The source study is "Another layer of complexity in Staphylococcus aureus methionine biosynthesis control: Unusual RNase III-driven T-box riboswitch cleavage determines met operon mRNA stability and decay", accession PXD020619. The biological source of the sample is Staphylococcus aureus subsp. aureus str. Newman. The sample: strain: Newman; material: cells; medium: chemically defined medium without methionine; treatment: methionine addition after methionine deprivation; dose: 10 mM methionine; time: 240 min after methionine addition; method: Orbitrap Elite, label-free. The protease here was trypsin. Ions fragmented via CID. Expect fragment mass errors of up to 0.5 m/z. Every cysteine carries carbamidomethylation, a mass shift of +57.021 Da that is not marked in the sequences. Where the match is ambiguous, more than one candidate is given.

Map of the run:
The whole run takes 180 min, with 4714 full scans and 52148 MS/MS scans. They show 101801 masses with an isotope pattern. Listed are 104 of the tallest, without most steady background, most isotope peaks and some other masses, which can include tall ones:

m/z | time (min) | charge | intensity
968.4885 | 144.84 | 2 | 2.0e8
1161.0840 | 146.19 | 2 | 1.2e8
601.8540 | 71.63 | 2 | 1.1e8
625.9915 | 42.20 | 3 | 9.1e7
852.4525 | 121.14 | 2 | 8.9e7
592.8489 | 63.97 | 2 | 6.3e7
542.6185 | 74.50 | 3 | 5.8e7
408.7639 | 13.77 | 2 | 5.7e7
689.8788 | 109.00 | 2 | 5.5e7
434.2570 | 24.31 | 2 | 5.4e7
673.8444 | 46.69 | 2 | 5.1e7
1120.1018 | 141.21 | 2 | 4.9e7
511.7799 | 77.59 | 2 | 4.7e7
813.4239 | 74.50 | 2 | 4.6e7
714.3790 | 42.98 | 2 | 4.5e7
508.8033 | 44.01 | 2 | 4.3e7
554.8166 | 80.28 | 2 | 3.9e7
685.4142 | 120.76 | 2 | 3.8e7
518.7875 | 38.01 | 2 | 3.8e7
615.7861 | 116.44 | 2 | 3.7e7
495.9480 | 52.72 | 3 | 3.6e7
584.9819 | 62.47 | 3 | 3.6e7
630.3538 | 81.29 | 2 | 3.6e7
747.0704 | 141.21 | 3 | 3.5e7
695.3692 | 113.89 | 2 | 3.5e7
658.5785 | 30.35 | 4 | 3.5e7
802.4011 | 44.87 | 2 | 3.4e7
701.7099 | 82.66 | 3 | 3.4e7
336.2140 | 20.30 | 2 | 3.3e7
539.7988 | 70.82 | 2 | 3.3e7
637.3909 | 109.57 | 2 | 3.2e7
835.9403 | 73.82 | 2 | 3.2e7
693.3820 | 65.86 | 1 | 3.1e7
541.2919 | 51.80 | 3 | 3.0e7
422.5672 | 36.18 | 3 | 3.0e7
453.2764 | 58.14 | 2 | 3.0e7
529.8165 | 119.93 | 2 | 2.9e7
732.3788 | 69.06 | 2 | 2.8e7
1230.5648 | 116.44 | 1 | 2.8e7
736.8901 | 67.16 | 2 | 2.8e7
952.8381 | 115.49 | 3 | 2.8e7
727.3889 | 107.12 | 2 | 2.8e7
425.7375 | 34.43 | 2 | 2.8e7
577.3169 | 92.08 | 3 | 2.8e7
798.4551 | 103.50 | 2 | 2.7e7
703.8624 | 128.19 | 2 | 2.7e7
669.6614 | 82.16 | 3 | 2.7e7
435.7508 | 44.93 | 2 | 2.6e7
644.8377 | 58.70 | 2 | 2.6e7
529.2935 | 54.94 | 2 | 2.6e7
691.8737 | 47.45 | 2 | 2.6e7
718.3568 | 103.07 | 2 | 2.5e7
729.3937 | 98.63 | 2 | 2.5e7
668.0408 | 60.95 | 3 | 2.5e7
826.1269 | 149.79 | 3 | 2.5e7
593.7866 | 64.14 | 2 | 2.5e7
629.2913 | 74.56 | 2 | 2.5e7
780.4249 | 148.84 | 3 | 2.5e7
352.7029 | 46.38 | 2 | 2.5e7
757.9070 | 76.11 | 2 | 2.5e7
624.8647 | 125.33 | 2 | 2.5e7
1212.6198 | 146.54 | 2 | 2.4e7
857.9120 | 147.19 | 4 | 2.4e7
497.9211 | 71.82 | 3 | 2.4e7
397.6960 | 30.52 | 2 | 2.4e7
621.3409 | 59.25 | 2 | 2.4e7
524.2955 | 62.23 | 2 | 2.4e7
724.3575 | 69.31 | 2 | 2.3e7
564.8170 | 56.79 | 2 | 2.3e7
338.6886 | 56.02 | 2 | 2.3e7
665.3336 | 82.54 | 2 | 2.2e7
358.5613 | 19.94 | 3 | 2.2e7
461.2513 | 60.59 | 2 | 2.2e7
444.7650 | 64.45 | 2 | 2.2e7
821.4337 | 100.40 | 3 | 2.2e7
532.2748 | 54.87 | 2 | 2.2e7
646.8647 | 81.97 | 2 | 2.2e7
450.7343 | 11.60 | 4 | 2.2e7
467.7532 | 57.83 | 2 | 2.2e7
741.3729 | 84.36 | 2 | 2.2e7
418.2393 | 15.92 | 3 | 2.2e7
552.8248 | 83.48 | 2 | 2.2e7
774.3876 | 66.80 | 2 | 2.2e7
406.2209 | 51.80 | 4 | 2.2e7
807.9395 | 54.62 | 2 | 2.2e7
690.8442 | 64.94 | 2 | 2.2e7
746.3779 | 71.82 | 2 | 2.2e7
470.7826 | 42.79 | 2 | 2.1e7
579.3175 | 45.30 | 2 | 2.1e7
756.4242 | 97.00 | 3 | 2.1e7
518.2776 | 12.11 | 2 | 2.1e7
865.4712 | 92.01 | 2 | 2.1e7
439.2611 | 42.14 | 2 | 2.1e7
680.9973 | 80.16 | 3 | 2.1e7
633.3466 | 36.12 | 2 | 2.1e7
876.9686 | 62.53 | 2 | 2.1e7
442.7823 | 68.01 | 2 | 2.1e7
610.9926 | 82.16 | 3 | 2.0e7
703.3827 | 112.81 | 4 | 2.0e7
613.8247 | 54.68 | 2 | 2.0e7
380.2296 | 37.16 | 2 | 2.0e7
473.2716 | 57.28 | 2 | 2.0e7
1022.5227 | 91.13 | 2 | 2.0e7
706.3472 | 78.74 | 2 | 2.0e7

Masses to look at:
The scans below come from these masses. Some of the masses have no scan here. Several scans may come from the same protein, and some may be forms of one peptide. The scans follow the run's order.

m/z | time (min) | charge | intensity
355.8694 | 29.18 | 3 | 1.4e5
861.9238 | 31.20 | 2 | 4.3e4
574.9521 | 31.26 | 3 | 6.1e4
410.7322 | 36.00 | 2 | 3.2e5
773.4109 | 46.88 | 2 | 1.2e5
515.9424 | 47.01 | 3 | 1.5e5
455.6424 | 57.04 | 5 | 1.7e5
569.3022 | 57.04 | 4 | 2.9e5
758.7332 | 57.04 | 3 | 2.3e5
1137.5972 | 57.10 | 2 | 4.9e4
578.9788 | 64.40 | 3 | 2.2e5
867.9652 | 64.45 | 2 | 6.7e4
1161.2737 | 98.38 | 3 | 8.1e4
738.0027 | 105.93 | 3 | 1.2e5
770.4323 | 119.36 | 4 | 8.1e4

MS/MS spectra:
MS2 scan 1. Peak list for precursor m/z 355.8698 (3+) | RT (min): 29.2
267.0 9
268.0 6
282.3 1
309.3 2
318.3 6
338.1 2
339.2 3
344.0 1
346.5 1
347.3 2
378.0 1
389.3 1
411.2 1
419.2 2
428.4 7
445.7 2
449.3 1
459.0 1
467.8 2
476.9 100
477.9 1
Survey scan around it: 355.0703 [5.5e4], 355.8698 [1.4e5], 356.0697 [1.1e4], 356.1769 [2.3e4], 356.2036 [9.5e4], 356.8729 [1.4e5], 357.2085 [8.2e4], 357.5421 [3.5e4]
Best candidate: IPTHVEIEK (confident, 99%)
From: Endoribonuclease MazF (mazF, A6QIR4)
Peak labels: 318.3 -> y8^3+ | 339.2 -> b6^2+ | 428.4 -> y7^2+ | 467.8 -> y8-H2O^2+ | 476.9 -> y8^2+

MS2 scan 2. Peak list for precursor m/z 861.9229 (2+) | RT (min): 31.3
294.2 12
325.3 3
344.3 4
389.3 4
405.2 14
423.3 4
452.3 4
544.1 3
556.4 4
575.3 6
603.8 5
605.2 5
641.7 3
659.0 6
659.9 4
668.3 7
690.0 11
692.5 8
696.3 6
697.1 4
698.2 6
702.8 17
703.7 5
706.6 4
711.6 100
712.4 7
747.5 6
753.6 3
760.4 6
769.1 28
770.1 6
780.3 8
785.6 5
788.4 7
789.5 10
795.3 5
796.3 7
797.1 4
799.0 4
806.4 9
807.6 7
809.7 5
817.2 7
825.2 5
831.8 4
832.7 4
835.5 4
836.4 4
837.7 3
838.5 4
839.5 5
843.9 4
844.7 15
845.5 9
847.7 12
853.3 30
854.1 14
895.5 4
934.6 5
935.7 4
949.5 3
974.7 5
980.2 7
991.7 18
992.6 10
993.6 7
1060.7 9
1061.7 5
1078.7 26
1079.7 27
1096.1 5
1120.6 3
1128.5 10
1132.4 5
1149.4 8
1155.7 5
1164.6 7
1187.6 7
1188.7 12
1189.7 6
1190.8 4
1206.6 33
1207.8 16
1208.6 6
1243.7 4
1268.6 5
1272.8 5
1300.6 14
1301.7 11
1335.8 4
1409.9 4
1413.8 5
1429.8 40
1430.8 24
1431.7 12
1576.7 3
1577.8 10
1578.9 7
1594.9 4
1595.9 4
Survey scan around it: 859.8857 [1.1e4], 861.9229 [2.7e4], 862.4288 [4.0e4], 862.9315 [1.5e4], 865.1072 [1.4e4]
Best candidate: SVDSQGASGQNRIEFK (confident, 99%)
From: Molybdopterin molybdenumtransferase (moeA, P65407)
Peak labels: 294.2 -> y2 | 389.3 -> b4 | 405.2 -> y3-H2O | 423.3 -> y3 | 556.4 -> b6-H2O | 692.5 -> y5 | 711.6 -> y13^2+ | 769.1 -> y14^2+ | 789.5 -> b9 or y6-NH3 | 806.4 -> y6 | 853.3 -> precursor-H2O^2+ | 934.6 -> y7 | 935.7 -> y7 isotope | 991.7 -> y8 | 992.6 -> y8 isotope | 1060.7 -> y9-H2O | 1078.7 -> y9 | 1187.6 -> b12 | 1188.7 -> y11-H2O | 1206.6 -> y11 | 1207.8 -> y11 isotope | 1300.6 -> b13 | 1301.7 -> b13 isotope | 1429.8 -> b14 | 1430.8 -> b14 isotope | 1576.7 -> b15

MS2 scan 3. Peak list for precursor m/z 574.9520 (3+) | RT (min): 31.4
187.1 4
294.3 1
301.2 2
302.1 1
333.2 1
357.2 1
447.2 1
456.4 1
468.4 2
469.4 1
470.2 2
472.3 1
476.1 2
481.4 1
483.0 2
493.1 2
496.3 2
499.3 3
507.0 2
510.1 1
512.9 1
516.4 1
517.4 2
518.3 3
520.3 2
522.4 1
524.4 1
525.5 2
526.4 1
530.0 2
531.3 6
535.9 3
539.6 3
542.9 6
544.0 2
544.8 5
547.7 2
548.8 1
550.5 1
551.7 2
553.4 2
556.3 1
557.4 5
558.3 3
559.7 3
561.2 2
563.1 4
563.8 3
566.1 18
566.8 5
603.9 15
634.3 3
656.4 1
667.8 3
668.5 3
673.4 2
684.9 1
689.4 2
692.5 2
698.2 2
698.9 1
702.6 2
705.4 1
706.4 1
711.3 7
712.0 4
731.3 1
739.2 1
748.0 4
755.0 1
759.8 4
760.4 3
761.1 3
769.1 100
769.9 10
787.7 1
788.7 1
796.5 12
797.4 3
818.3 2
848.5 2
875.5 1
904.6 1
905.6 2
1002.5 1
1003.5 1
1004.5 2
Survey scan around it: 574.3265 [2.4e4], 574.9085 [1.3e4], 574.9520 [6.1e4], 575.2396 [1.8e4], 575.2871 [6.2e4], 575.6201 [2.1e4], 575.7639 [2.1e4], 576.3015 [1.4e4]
Same neutral mass as scan 2, at another charge and at about the same time. Recurring here: scan 2's y5, y13^2+ and y14^2+.
Best candidate: SVDSQGASGQNRIEFK (confident, 99%)
From: Molybdopterin molybdenumtransferase (moeA, P65407)
Peak labels: 187.1 -> b2 | 518.3 -> y4-H2O | 603.9 -> y11^2+ | 667.8 -> y12^2+ | 692.5 -> y5 | 711.3 -> y13^2+ | 769.1 -> y14^2+ | 818.3 -> y15^2+

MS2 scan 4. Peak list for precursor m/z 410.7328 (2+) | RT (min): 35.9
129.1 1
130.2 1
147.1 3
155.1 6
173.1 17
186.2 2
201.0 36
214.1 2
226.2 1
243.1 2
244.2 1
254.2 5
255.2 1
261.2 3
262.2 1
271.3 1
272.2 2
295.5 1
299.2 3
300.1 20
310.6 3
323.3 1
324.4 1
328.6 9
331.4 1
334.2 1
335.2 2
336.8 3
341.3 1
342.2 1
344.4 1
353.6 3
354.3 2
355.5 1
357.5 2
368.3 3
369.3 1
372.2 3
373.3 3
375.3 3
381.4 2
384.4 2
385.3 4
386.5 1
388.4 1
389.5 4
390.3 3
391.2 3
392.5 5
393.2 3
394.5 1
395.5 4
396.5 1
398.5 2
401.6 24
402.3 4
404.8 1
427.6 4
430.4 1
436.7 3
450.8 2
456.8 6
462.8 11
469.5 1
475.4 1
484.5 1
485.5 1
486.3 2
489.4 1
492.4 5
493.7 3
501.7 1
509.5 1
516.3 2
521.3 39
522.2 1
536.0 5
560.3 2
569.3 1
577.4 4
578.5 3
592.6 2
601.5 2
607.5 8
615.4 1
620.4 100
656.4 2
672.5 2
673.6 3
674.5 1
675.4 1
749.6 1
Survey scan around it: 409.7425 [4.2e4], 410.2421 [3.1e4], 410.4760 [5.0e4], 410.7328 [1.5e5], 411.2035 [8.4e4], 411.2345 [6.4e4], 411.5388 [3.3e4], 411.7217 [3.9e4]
Best candidate: AEVLFNK (confident, 98%)
From: Molybdopterin molybdenumtransferase (moeA, P65407)
Peak labels: 147.1 -> y1 | 173.1 -> a2 | 201.0 -> b2 | 243.1 -> y2-H2O | 300.1 -> b3 | 391.2 -> y3-NH3 | 401.6 -> precursor-H2O^2+ | 521.3 -> y4 | 522.2 -> y4 isotope | 560.3 -> b5 | 620.4 -> y5 | 656.4 -> b6-H2O

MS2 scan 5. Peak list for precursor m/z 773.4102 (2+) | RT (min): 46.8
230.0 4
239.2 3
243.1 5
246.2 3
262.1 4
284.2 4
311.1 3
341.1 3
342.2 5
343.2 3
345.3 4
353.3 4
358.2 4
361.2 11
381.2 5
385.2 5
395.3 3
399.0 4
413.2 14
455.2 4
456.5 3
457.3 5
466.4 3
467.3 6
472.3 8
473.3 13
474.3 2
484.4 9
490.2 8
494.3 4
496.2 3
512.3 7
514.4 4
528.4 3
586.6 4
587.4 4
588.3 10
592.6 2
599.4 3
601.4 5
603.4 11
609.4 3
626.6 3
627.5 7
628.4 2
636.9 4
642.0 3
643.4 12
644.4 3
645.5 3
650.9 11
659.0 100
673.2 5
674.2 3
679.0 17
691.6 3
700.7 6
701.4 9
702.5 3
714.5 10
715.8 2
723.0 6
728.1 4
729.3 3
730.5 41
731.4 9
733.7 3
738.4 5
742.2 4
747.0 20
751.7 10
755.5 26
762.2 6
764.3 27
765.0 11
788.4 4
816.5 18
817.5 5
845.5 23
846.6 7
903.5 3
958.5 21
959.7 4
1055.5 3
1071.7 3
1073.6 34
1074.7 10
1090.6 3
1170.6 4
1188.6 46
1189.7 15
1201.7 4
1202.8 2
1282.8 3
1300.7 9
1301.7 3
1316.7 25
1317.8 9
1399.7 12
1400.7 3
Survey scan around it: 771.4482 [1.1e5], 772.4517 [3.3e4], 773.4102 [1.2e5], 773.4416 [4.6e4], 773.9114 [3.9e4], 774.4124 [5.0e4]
Best candidate: TQKDDLDSGIQVVK (confident, 99%)
From: Molybdopterin molybdenumtransferase (moeA, P65407)
Peak labels: 246.2 -> y2 | 341.1 -> b3-NH3 | 345.3 -> y3 | 358.2 -> b3 | 473.3 -> b4 or y4 | 588.3 -> b5 | 643.4 -> y6 | 644.4 -> y6 isotope | 650.9 -> b12^2+ | 659.0 -> y12^2+ | 701.4 -> b6 | 702.5 -> b6 isotope | 730.5 -> y7 | 731.4 -> y7 isotope | 764.3 -> precursor-H2O^2+ | 788.4 -> a7 | 816.5 -> b7 | 817.5 -> b7 isotope | 845.5 -> y8 | 846.6 -> y8 isotope | 903.5 -> b8 | 958.5 -> y9 | 959.7 -> y9 isotope | 1073.6 -> y10 | 1074.7 -> y10 isotope | 1170.6 -> y11-H2O | 1188.6 -> y11 | 1189.7 -> y11 isotope | 1201.7 -> b11 | 1202.8 -> b11 isotope | 1300.7 -> b12 | 1301.7 -> b12 isotope | 1316.7 -> y12 | 1317.8 -> y12 isotope | 1399.7 -> b13 | 1400.7 -> b13 isotope

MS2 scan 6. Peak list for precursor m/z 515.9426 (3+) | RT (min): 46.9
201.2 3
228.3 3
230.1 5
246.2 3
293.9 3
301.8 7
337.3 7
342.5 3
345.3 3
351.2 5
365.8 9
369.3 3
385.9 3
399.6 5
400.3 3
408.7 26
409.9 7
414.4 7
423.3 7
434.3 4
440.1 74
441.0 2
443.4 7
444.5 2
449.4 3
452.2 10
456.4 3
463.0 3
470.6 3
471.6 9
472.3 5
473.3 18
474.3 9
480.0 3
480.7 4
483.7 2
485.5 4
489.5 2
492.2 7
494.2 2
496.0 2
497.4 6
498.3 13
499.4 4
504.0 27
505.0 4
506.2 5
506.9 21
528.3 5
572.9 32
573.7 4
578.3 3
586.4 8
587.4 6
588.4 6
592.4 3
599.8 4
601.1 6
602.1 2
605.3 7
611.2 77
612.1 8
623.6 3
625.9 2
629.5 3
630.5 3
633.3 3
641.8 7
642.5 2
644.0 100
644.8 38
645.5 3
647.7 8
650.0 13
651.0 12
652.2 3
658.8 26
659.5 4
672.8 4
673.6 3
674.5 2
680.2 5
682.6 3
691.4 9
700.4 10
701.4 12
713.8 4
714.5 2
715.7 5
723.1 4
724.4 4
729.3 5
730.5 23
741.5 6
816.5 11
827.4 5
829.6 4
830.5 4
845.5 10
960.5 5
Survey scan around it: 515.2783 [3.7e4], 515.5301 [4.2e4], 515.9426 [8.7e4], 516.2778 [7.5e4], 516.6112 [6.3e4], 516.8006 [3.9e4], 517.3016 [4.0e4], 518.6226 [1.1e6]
The same neutral mass as scan 5, in a different charge state and at about the same time. The peaks in common include scan 5's b5, b6, b7, y2, y3, y7, y8 and y12^2+.
Best candidate: TQKDDLDSGIQVVK (confident, 99%)
From: Molybdopterin molybdenumtransferase (moeA, P65407)
Peak labels: 230.1 -> b2 | 246.2 -> y2 | 345.3 -> y3 | 365.8 -> y7^2+ | 408.7 -> b7^2+ | 452.2 -> b8^2+ | 473.3 -> y4 | 586.4 -> y5 | 588.4 -> b5 | 650.0 -> y12-H2O^2+ | 658.8 -> y12^2+ | 691.4 -> b13-H2O^2+ | 700.4 -> b13^2+ | 701.4 -> b6 | 730.5 -> y7 | 816.5 -> b7 | 845.5 -> y8 | 960.5 -> b9

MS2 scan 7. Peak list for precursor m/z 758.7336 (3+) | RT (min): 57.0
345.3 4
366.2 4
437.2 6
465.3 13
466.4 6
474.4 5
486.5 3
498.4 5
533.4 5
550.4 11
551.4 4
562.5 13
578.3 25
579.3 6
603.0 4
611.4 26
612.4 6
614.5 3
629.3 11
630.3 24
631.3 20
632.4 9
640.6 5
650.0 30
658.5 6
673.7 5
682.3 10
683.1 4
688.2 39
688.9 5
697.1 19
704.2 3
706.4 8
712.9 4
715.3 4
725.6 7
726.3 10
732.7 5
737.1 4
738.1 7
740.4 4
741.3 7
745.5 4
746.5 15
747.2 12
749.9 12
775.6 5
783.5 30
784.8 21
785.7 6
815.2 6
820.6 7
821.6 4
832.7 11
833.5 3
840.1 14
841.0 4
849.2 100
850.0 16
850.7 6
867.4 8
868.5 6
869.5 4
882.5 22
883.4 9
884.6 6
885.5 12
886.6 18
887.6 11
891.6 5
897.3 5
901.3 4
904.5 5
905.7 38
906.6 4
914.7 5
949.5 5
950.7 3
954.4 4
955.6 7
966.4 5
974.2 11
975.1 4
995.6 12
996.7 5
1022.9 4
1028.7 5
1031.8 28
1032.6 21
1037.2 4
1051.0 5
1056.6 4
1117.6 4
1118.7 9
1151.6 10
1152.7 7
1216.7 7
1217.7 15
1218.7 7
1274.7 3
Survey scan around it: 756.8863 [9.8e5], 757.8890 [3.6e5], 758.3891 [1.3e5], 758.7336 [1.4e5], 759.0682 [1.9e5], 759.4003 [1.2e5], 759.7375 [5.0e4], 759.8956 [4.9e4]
Best candidate: VIDHIGAGSVSDKLVGDHEAVR (confident, 99%)
From: Molybdopterin molybdenumtransferase (moeA, P65407)
Peak labels: 345.3 -> y3 | 465.3 -> b4 | 562.5 -> y10^2+ | 578.3 -> b5 | 579.3 -> b5 isotope | 611.4 -> y5 | 612.4 -> y5 isotope | 650.0 -> y19^3+ | 688.2 -> y20^3+ or b14-H2O^2+ | 697.1 -> b14^2+ | 706.4 -> b7 | 712.9 -> y13^2+ | 726.3 -> y6 | 746.5 -> b15^2+ | 783.5 -> y7 | 784.8 -> y15^2+ | 832.7 -> b17^2+ | 840.1 -> y17-H2O^2+ | 849.2 -> y17^2+ | 882.5 -> y8 | 883.4 -> y8 isotope | 905.7 -> y18^2+ | 949.5 -> b10 | 950.7 -> b10 isotope | 974.2 -> y19^2+ | 995.6 -> y9 | 996.7 -> y9 isotope | 1031.8 -> y20^2+ | 1151.6 -> b12 | 1152.7 -> b12 isotope

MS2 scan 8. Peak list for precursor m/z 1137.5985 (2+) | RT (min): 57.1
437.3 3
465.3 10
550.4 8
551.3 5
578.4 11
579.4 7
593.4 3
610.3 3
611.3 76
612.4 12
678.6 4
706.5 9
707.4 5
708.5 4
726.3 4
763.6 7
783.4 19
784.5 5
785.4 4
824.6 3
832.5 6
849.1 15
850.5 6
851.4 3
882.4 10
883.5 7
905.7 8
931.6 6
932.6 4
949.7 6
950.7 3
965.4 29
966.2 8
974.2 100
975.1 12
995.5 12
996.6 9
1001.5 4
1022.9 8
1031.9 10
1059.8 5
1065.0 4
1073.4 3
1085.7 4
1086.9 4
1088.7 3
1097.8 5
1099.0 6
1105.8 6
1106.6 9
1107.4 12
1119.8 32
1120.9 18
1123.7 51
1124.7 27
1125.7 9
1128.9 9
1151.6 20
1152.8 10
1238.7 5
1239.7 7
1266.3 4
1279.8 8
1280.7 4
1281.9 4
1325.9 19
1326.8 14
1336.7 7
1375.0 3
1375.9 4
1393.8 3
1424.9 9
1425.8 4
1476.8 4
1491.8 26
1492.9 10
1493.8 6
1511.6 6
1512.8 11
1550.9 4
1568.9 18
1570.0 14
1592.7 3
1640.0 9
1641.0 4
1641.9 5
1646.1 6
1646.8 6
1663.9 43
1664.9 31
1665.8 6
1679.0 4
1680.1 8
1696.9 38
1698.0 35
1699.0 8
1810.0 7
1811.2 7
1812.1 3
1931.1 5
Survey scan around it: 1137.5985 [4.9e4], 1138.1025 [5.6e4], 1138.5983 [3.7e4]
Same neutral mass as scan 7, at another charge and at about the same time. The peaks in common include that scan's y6, y7, y8, y9, y17^2+, y18^2+, y19^2+ and y20^2+.
Best candidate: VIDHIGAGSVSDKLVGDHEAVR (confident, 99%)
From: Molybdopterin molybdenumtransferase (moeA, P65407)
Peak labels: 437.3 -> a4 | 465.3 -> b4 | 550.4 -> a5 | 578.4 -> b5 | 593.4 -> y5-H2O | 611.3 -> y5 | 612.4 -> y5 isotope | 678.6 -> a7 | 706.5 -> b7 | 707.4 -> b7 isotope | 726.3 -> y6 | 763.6 -> b8 | 783.4 -> y7 | 784.5 -> y7 isotope | 832.5 -> b9-H2O | 849.1 -> y17^2+ | 850.5 -> b9 | 851.4 -> b9 isotope | 882.4 -> y8 | 883.5 -> y8 isotope | 905.7 -> y18^2+ | 931.6 -> b10-H2O | 949.7 -> b10 | 950.7 -> b10 isotope | 974.2 -> y19^2+ | 995.5 -> y9 | 996.6 -> y9 isotope | 1031.9 -> y20^2+ | 1105.8 -> y10-H2O | 1106.6 -> y10-NH3 | 1123.7 -> y10 | 1124.7 -> y10 isotope | 1128.9 -> precursor-H2O^2+ | 1151.6 -> b12 | 1152.8 -> b12 isotope | 1238.7 -> y11 | 1279.8 -> b13 | 1280.7 -> b13 isotope | 1325.9 -> y12 | 1326.8 -> y12 isotope | 1375.9 -> b14-NH3 | 1424.9 -> y13 | 1425.8 -> y13 isotope | 1491.8 -> b15 | 1492.9 -> b15 isotope | 1550.9 -> y15-H2O | 1568.9 -> y15 | 1570.0 -> y15 isotope | 1640.0 -> y16 | 1641.0 -> y16 isotope | 1646.8 -> b17-NH3 | 1663.9 -> b17 | 1664.9 -> b17 isotope | 1696.9 -> y17 | 1698.0 -> y17 isotope | 1810.0 -> y18 | 1811.2 -> y18 isotope

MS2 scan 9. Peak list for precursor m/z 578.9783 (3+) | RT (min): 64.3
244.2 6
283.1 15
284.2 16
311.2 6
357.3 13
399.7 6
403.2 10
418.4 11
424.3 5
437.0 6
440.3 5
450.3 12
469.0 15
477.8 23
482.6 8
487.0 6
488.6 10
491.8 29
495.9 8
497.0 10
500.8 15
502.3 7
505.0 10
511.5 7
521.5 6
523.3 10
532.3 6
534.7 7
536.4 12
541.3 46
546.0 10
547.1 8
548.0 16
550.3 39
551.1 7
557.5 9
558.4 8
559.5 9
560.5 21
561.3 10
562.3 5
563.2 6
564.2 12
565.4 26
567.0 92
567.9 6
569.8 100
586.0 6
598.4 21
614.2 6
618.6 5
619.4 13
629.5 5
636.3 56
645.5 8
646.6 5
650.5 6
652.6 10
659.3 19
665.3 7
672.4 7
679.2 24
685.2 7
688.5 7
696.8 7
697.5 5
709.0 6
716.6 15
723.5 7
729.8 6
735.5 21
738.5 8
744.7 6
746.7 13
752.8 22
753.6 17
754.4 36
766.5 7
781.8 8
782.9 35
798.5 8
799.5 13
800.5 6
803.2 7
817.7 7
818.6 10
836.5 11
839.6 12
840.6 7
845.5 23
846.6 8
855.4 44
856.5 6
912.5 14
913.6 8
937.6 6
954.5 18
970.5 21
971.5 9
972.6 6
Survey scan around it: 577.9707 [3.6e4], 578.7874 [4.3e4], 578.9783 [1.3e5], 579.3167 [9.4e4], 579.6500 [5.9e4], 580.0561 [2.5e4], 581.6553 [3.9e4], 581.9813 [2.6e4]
Best candidate: VAMRPGSVTTVAFVDGK (confident, 99%)
From: a variant or close relative of Molybdopterin molybdenumtransferase (moeA, P65407)
Peak labels: 284.2 -> b3-H2O | 418.4 -> y4 | 440.3 -> b4-H2O | 450.3 -> b9^2+ | 500.8 -> b10^2+ | 541.3 -> b11-H2O^2+ | 550.3 -> b11^2+ | 565.4 -> y5 | 586.0 -> b12^2+ | 619.4 -> y6-NH3 | 636.3 -> y6 | 735.5 -> y7 | 766.5 -> b15^2+ | 782.9 -> y15^2+ | 798.5 -> b8 | 818.6 -> y16^2+ | 836.5 -> y8 | 937.6 -> y9

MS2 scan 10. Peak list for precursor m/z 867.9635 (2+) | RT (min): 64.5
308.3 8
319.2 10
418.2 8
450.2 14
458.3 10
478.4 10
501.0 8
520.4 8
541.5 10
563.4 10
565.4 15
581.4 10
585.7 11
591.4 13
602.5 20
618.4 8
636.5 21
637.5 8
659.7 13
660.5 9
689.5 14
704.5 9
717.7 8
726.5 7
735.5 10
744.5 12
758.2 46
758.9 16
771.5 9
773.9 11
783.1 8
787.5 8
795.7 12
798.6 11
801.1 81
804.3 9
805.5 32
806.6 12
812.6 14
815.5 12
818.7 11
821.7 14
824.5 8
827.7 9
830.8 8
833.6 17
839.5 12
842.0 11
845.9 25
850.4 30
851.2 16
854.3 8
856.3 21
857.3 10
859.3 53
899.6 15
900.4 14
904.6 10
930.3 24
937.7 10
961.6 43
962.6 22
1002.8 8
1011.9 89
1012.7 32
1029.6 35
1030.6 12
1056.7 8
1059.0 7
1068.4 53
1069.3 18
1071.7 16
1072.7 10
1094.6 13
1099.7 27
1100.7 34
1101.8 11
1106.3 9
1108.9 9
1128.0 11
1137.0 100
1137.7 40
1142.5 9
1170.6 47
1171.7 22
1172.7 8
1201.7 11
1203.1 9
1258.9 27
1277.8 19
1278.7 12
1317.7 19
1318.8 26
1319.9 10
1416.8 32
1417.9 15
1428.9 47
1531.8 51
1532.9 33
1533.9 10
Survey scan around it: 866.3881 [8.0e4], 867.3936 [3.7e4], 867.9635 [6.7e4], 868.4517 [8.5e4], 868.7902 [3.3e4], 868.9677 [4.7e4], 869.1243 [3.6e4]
Same neutral mass as scan 9, in a different charge state and at about the same time. The peaks in common include scan 9's b8, y4, y5, y6, y7, y9, y15^2+ and y16^2+.
Best candidate: VAMRPGSVTTVAFVDGK (confident, 99%)
From: a variant or close relative of Molybdopterin molybdenumtransferase (moeA, P65407)
Peak labels: 319.2 -> y3 | 418.2 -> y4 | 458.3 -> b4 | 565.4 -> y5 | 618.4 -> y6-H2O | 636.5 -> y6 | 637.5 -> y6 isotope | 717.7 -> y14^2+ | 735.5 -> y7 | 783.1 -> y15^2+ | 798.6 -> b8 | 818.7 -> y16^2+ | 859.3 -> precursor-H2O^2+ | 899.6 -> b9 | 937.7 -> y9 | 1099.7 -> b11 | 1170.6 -> b12 | 1171.7 -> b12 isotope | 1277.8 -> y13 | 1278.7 -> y13 isotope | 1317.7 -> b13 | 1416.8 -> b14 | 1417.9 -> b14 isotope | 1531.8 -> b15 | 1532.9 -> b15 isotope

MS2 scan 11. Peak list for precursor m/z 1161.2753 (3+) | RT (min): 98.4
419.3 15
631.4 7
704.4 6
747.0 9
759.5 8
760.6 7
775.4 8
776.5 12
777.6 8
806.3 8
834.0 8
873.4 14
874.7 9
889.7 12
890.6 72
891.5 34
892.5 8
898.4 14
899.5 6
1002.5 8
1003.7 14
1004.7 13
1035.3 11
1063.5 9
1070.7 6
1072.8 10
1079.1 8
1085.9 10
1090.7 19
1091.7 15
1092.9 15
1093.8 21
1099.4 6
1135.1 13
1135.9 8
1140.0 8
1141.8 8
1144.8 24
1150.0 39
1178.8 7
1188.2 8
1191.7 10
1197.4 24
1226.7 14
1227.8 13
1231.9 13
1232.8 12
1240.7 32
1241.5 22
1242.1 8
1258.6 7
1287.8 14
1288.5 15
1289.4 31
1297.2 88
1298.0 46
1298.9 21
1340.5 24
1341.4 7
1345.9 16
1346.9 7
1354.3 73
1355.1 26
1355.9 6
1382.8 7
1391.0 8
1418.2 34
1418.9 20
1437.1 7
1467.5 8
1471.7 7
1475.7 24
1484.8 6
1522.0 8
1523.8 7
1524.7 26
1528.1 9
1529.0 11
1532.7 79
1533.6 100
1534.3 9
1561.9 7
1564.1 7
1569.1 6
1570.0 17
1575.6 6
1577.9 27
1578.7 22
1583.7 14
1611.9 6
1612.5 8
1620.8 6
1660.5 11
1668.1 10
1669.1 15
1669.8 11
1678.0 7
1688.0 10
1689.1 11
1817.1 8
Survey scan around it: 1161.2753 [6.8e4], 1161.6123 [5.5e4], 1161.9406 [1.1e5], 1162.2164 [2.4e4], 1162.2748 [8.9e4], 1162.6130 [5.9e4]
Best candidate: RGDVYLADLSPVQGSEQGGVRPVVIIQNDTGNK (confident, 99%)
From: Endoribonuclease MazF (mazF, A6QIR4)
Peak labels: 419.3 -> y4 | 631.4 -> y6-NH3 | 704.4 -> b6 | 759.5 -> y7-NH3 | 775.4 -> b7 | 776.5 -> y7 | 834.0 -> y16^2+ | 889.7 -> y8 | 890.6 -> b8 | 891.5 -> b8 isotope | 898.4 -> y17^2+ | 1002.5 -> y9 | 1003.7 -> b9 | 1072.8 -> b10-H2O | 1090.7 -> b10 | 1091.7 -> b10 isotope | 1141.8 -> b22^2+ | 1418.2 -> b27^2+ | 1471.7 -> b14 | 1528.1 -> y29^2+ | 1532.7 -> b29^2+ | 1688.0 -> b16 | 1689.1 -> b16 isotope

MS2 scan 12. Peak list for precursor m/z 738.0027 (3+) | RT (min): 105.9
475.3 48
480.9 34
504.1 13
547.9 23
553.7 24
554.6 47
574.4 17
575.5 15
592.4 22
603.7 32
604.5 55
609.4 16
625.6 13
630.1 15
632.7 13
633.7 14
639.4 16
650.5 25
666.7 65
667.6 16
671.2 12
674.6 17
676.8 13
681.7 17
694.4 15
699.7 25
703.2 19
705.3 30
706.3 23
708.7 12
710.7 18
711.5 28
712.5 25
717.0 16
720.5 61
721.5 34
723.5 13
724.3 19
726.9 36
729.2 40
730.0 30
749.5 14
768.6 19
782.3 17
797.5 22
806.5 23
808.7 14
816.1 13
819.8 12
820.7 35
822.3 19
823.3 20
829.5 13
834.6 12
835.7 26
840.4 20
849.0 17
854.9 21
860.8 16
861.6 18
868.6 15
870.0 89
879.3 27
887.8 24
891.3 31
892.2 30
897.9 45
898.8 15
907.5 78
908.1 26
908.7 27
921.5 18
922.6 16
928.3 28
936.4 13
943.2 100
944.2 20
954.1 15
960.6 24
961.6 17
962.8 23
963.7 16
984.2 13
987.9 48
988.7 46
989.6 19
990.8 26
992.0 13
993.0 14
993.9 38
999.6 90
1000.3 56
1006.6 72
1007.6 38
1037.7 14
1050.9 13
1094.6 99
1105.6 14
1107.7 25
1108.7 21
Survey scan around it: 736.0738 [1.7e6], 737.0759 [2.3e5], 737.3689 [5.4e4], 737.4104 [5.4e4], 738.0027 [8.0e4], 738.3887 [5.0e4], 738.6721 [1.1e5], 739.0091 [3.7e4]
Best candidate: HESPQAFYFVN[+0.9840]GEMVWNR (confident, 98%)
From: Uncharacterized protein (NWMN_0710, A0A0H3K7K9)
Peak labels: 475.3 -> y3 | 480.9 -> b8^2+ | 554.6 -> b9^2+ | 574.4 -> y4 | 603.7 -> b10^2+ | 705.3 -> y5 | 797.5 -> b7 | 891.3 -> y7 | 1006.6 -> y8 | 1007.6 -> y8 isotope | 1105.6 -> y9

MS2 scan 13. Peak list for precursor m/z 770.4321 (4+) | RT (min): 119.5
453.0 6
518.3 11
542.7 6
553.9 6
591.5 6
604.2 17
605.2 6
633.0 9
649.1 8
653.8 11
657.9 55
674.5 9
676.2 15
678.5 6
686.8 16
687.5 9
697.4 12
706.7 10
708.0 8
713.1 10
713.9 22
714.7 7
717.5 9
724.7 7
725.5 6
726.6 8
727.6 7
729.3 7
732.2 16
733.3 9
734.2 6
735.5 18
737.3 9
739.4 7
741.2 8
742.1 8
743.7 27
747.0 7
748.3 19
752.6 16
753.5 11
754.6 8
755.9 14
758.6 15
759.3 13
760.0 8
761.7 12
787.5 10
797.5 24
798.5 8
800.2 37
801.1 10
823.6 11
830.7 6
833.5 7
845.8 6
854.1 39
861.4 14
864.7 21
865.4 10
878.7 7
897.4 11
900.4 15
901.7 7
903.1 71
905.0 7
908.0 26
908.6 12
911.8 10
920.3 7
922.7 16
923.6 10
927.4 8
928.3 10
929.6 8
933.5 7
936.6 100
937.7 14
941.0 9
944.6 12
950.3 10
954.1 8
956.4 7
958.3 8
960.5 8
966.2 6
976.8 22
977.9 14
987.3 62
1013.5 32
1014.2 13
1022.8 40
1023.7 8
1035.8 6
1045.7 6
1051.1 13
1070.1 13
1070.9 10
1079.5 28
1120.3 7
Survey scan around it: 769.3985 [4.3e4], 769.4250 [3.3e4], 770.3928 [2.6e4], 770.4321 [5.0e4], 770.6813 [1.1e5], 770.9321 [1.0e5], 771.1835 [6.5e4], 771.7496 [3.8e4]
Best candidate: VIKQPSVAVIATGSELLDVNDVLEDGKIR (confident, 99%)
From: Molybdopterin molybdenumtransferase (moeA, P65407)
Peak labels: 633.0 -> b13^2+ | 717.5 -> y6 | 735.5 -> b7-NH3 | 741.2 -> b15^2+ | 752.6 -> b7 | 797.5 -> b16^2+ | 800.2 -> y14^2+ | 823.6 -> b8 | 830.7 -> y7 | 854.1 -> b17^2+ | 864.7 -> y15^2+ | 908.0 -> y16^2+ | 911.8 -> b18^2+ | 936.6 -> y17^2+ | 987.3 -> y18^2+ | 1022.8 -> y19^2+ | 1035.8 -> b10

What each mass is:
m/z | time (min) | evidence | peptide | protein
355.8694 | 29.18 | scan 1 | IPTHVEIEK | mazF
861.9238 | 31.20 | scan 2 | SVDSQGASGQNRIEFK | moeA
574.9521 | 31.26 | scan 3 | SVDSQGASGQNRIEFK | moeA
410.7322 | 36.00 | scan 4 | AEVLFNK | moeA
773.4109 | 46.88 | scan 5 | TQKDDLDSGIQVVK | moeA
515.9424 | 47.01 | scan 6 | TQKDDLDSGIQVVK | moeA
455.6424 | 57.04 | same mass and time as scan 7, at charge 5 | VIDHIGAGSVSDKLVGDHEAVR | moeA
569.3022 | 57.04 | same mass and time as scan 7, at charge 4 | VIDHIGAGSVSDKLVGDHEAVR | moeA
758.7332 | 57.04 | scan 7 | VIDHIGAGSVSDKLVGDHEAVR | moeA
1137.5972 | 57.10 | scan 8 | VIDHIGAGSVSDKLVGDHEAVR | moeA
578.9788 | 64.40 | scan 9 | VAMRPGSVTTVAFVDGK | a variant or close relative of moeA
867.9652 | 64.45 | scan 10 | VAMRPGSVTTVAFVDGK | a variant or close relative of moeA
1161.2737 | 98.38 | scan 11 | RGDVYLADLSPVQGSEQGGVRPVVIIQNDTGNK | mazF
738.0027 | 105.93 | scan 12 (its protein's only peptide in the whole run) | HESPQAFYFVN[+0.9840]GEMVWNR | Uncharacterized protein (A0A0H3K7K9) (rests on one peptide)
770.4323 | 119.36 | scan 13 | VIKQPSVAVIATGSELLDVNDVLEDGKIR | moeA

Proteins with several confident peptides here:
- Scans 1 and 11: 2 peptides of Endoribonuclease MazF (mazF, A6QIR4). These scans cover residues 4-36 and 55-63 of its 120 residues.
- Scans 2, 3, 4, 5, 6, 7, 8, 9, 10 and 13: 6 peptides of Molybdopterin molybdenumtransferase (moeA, P65407) or of its close relatives.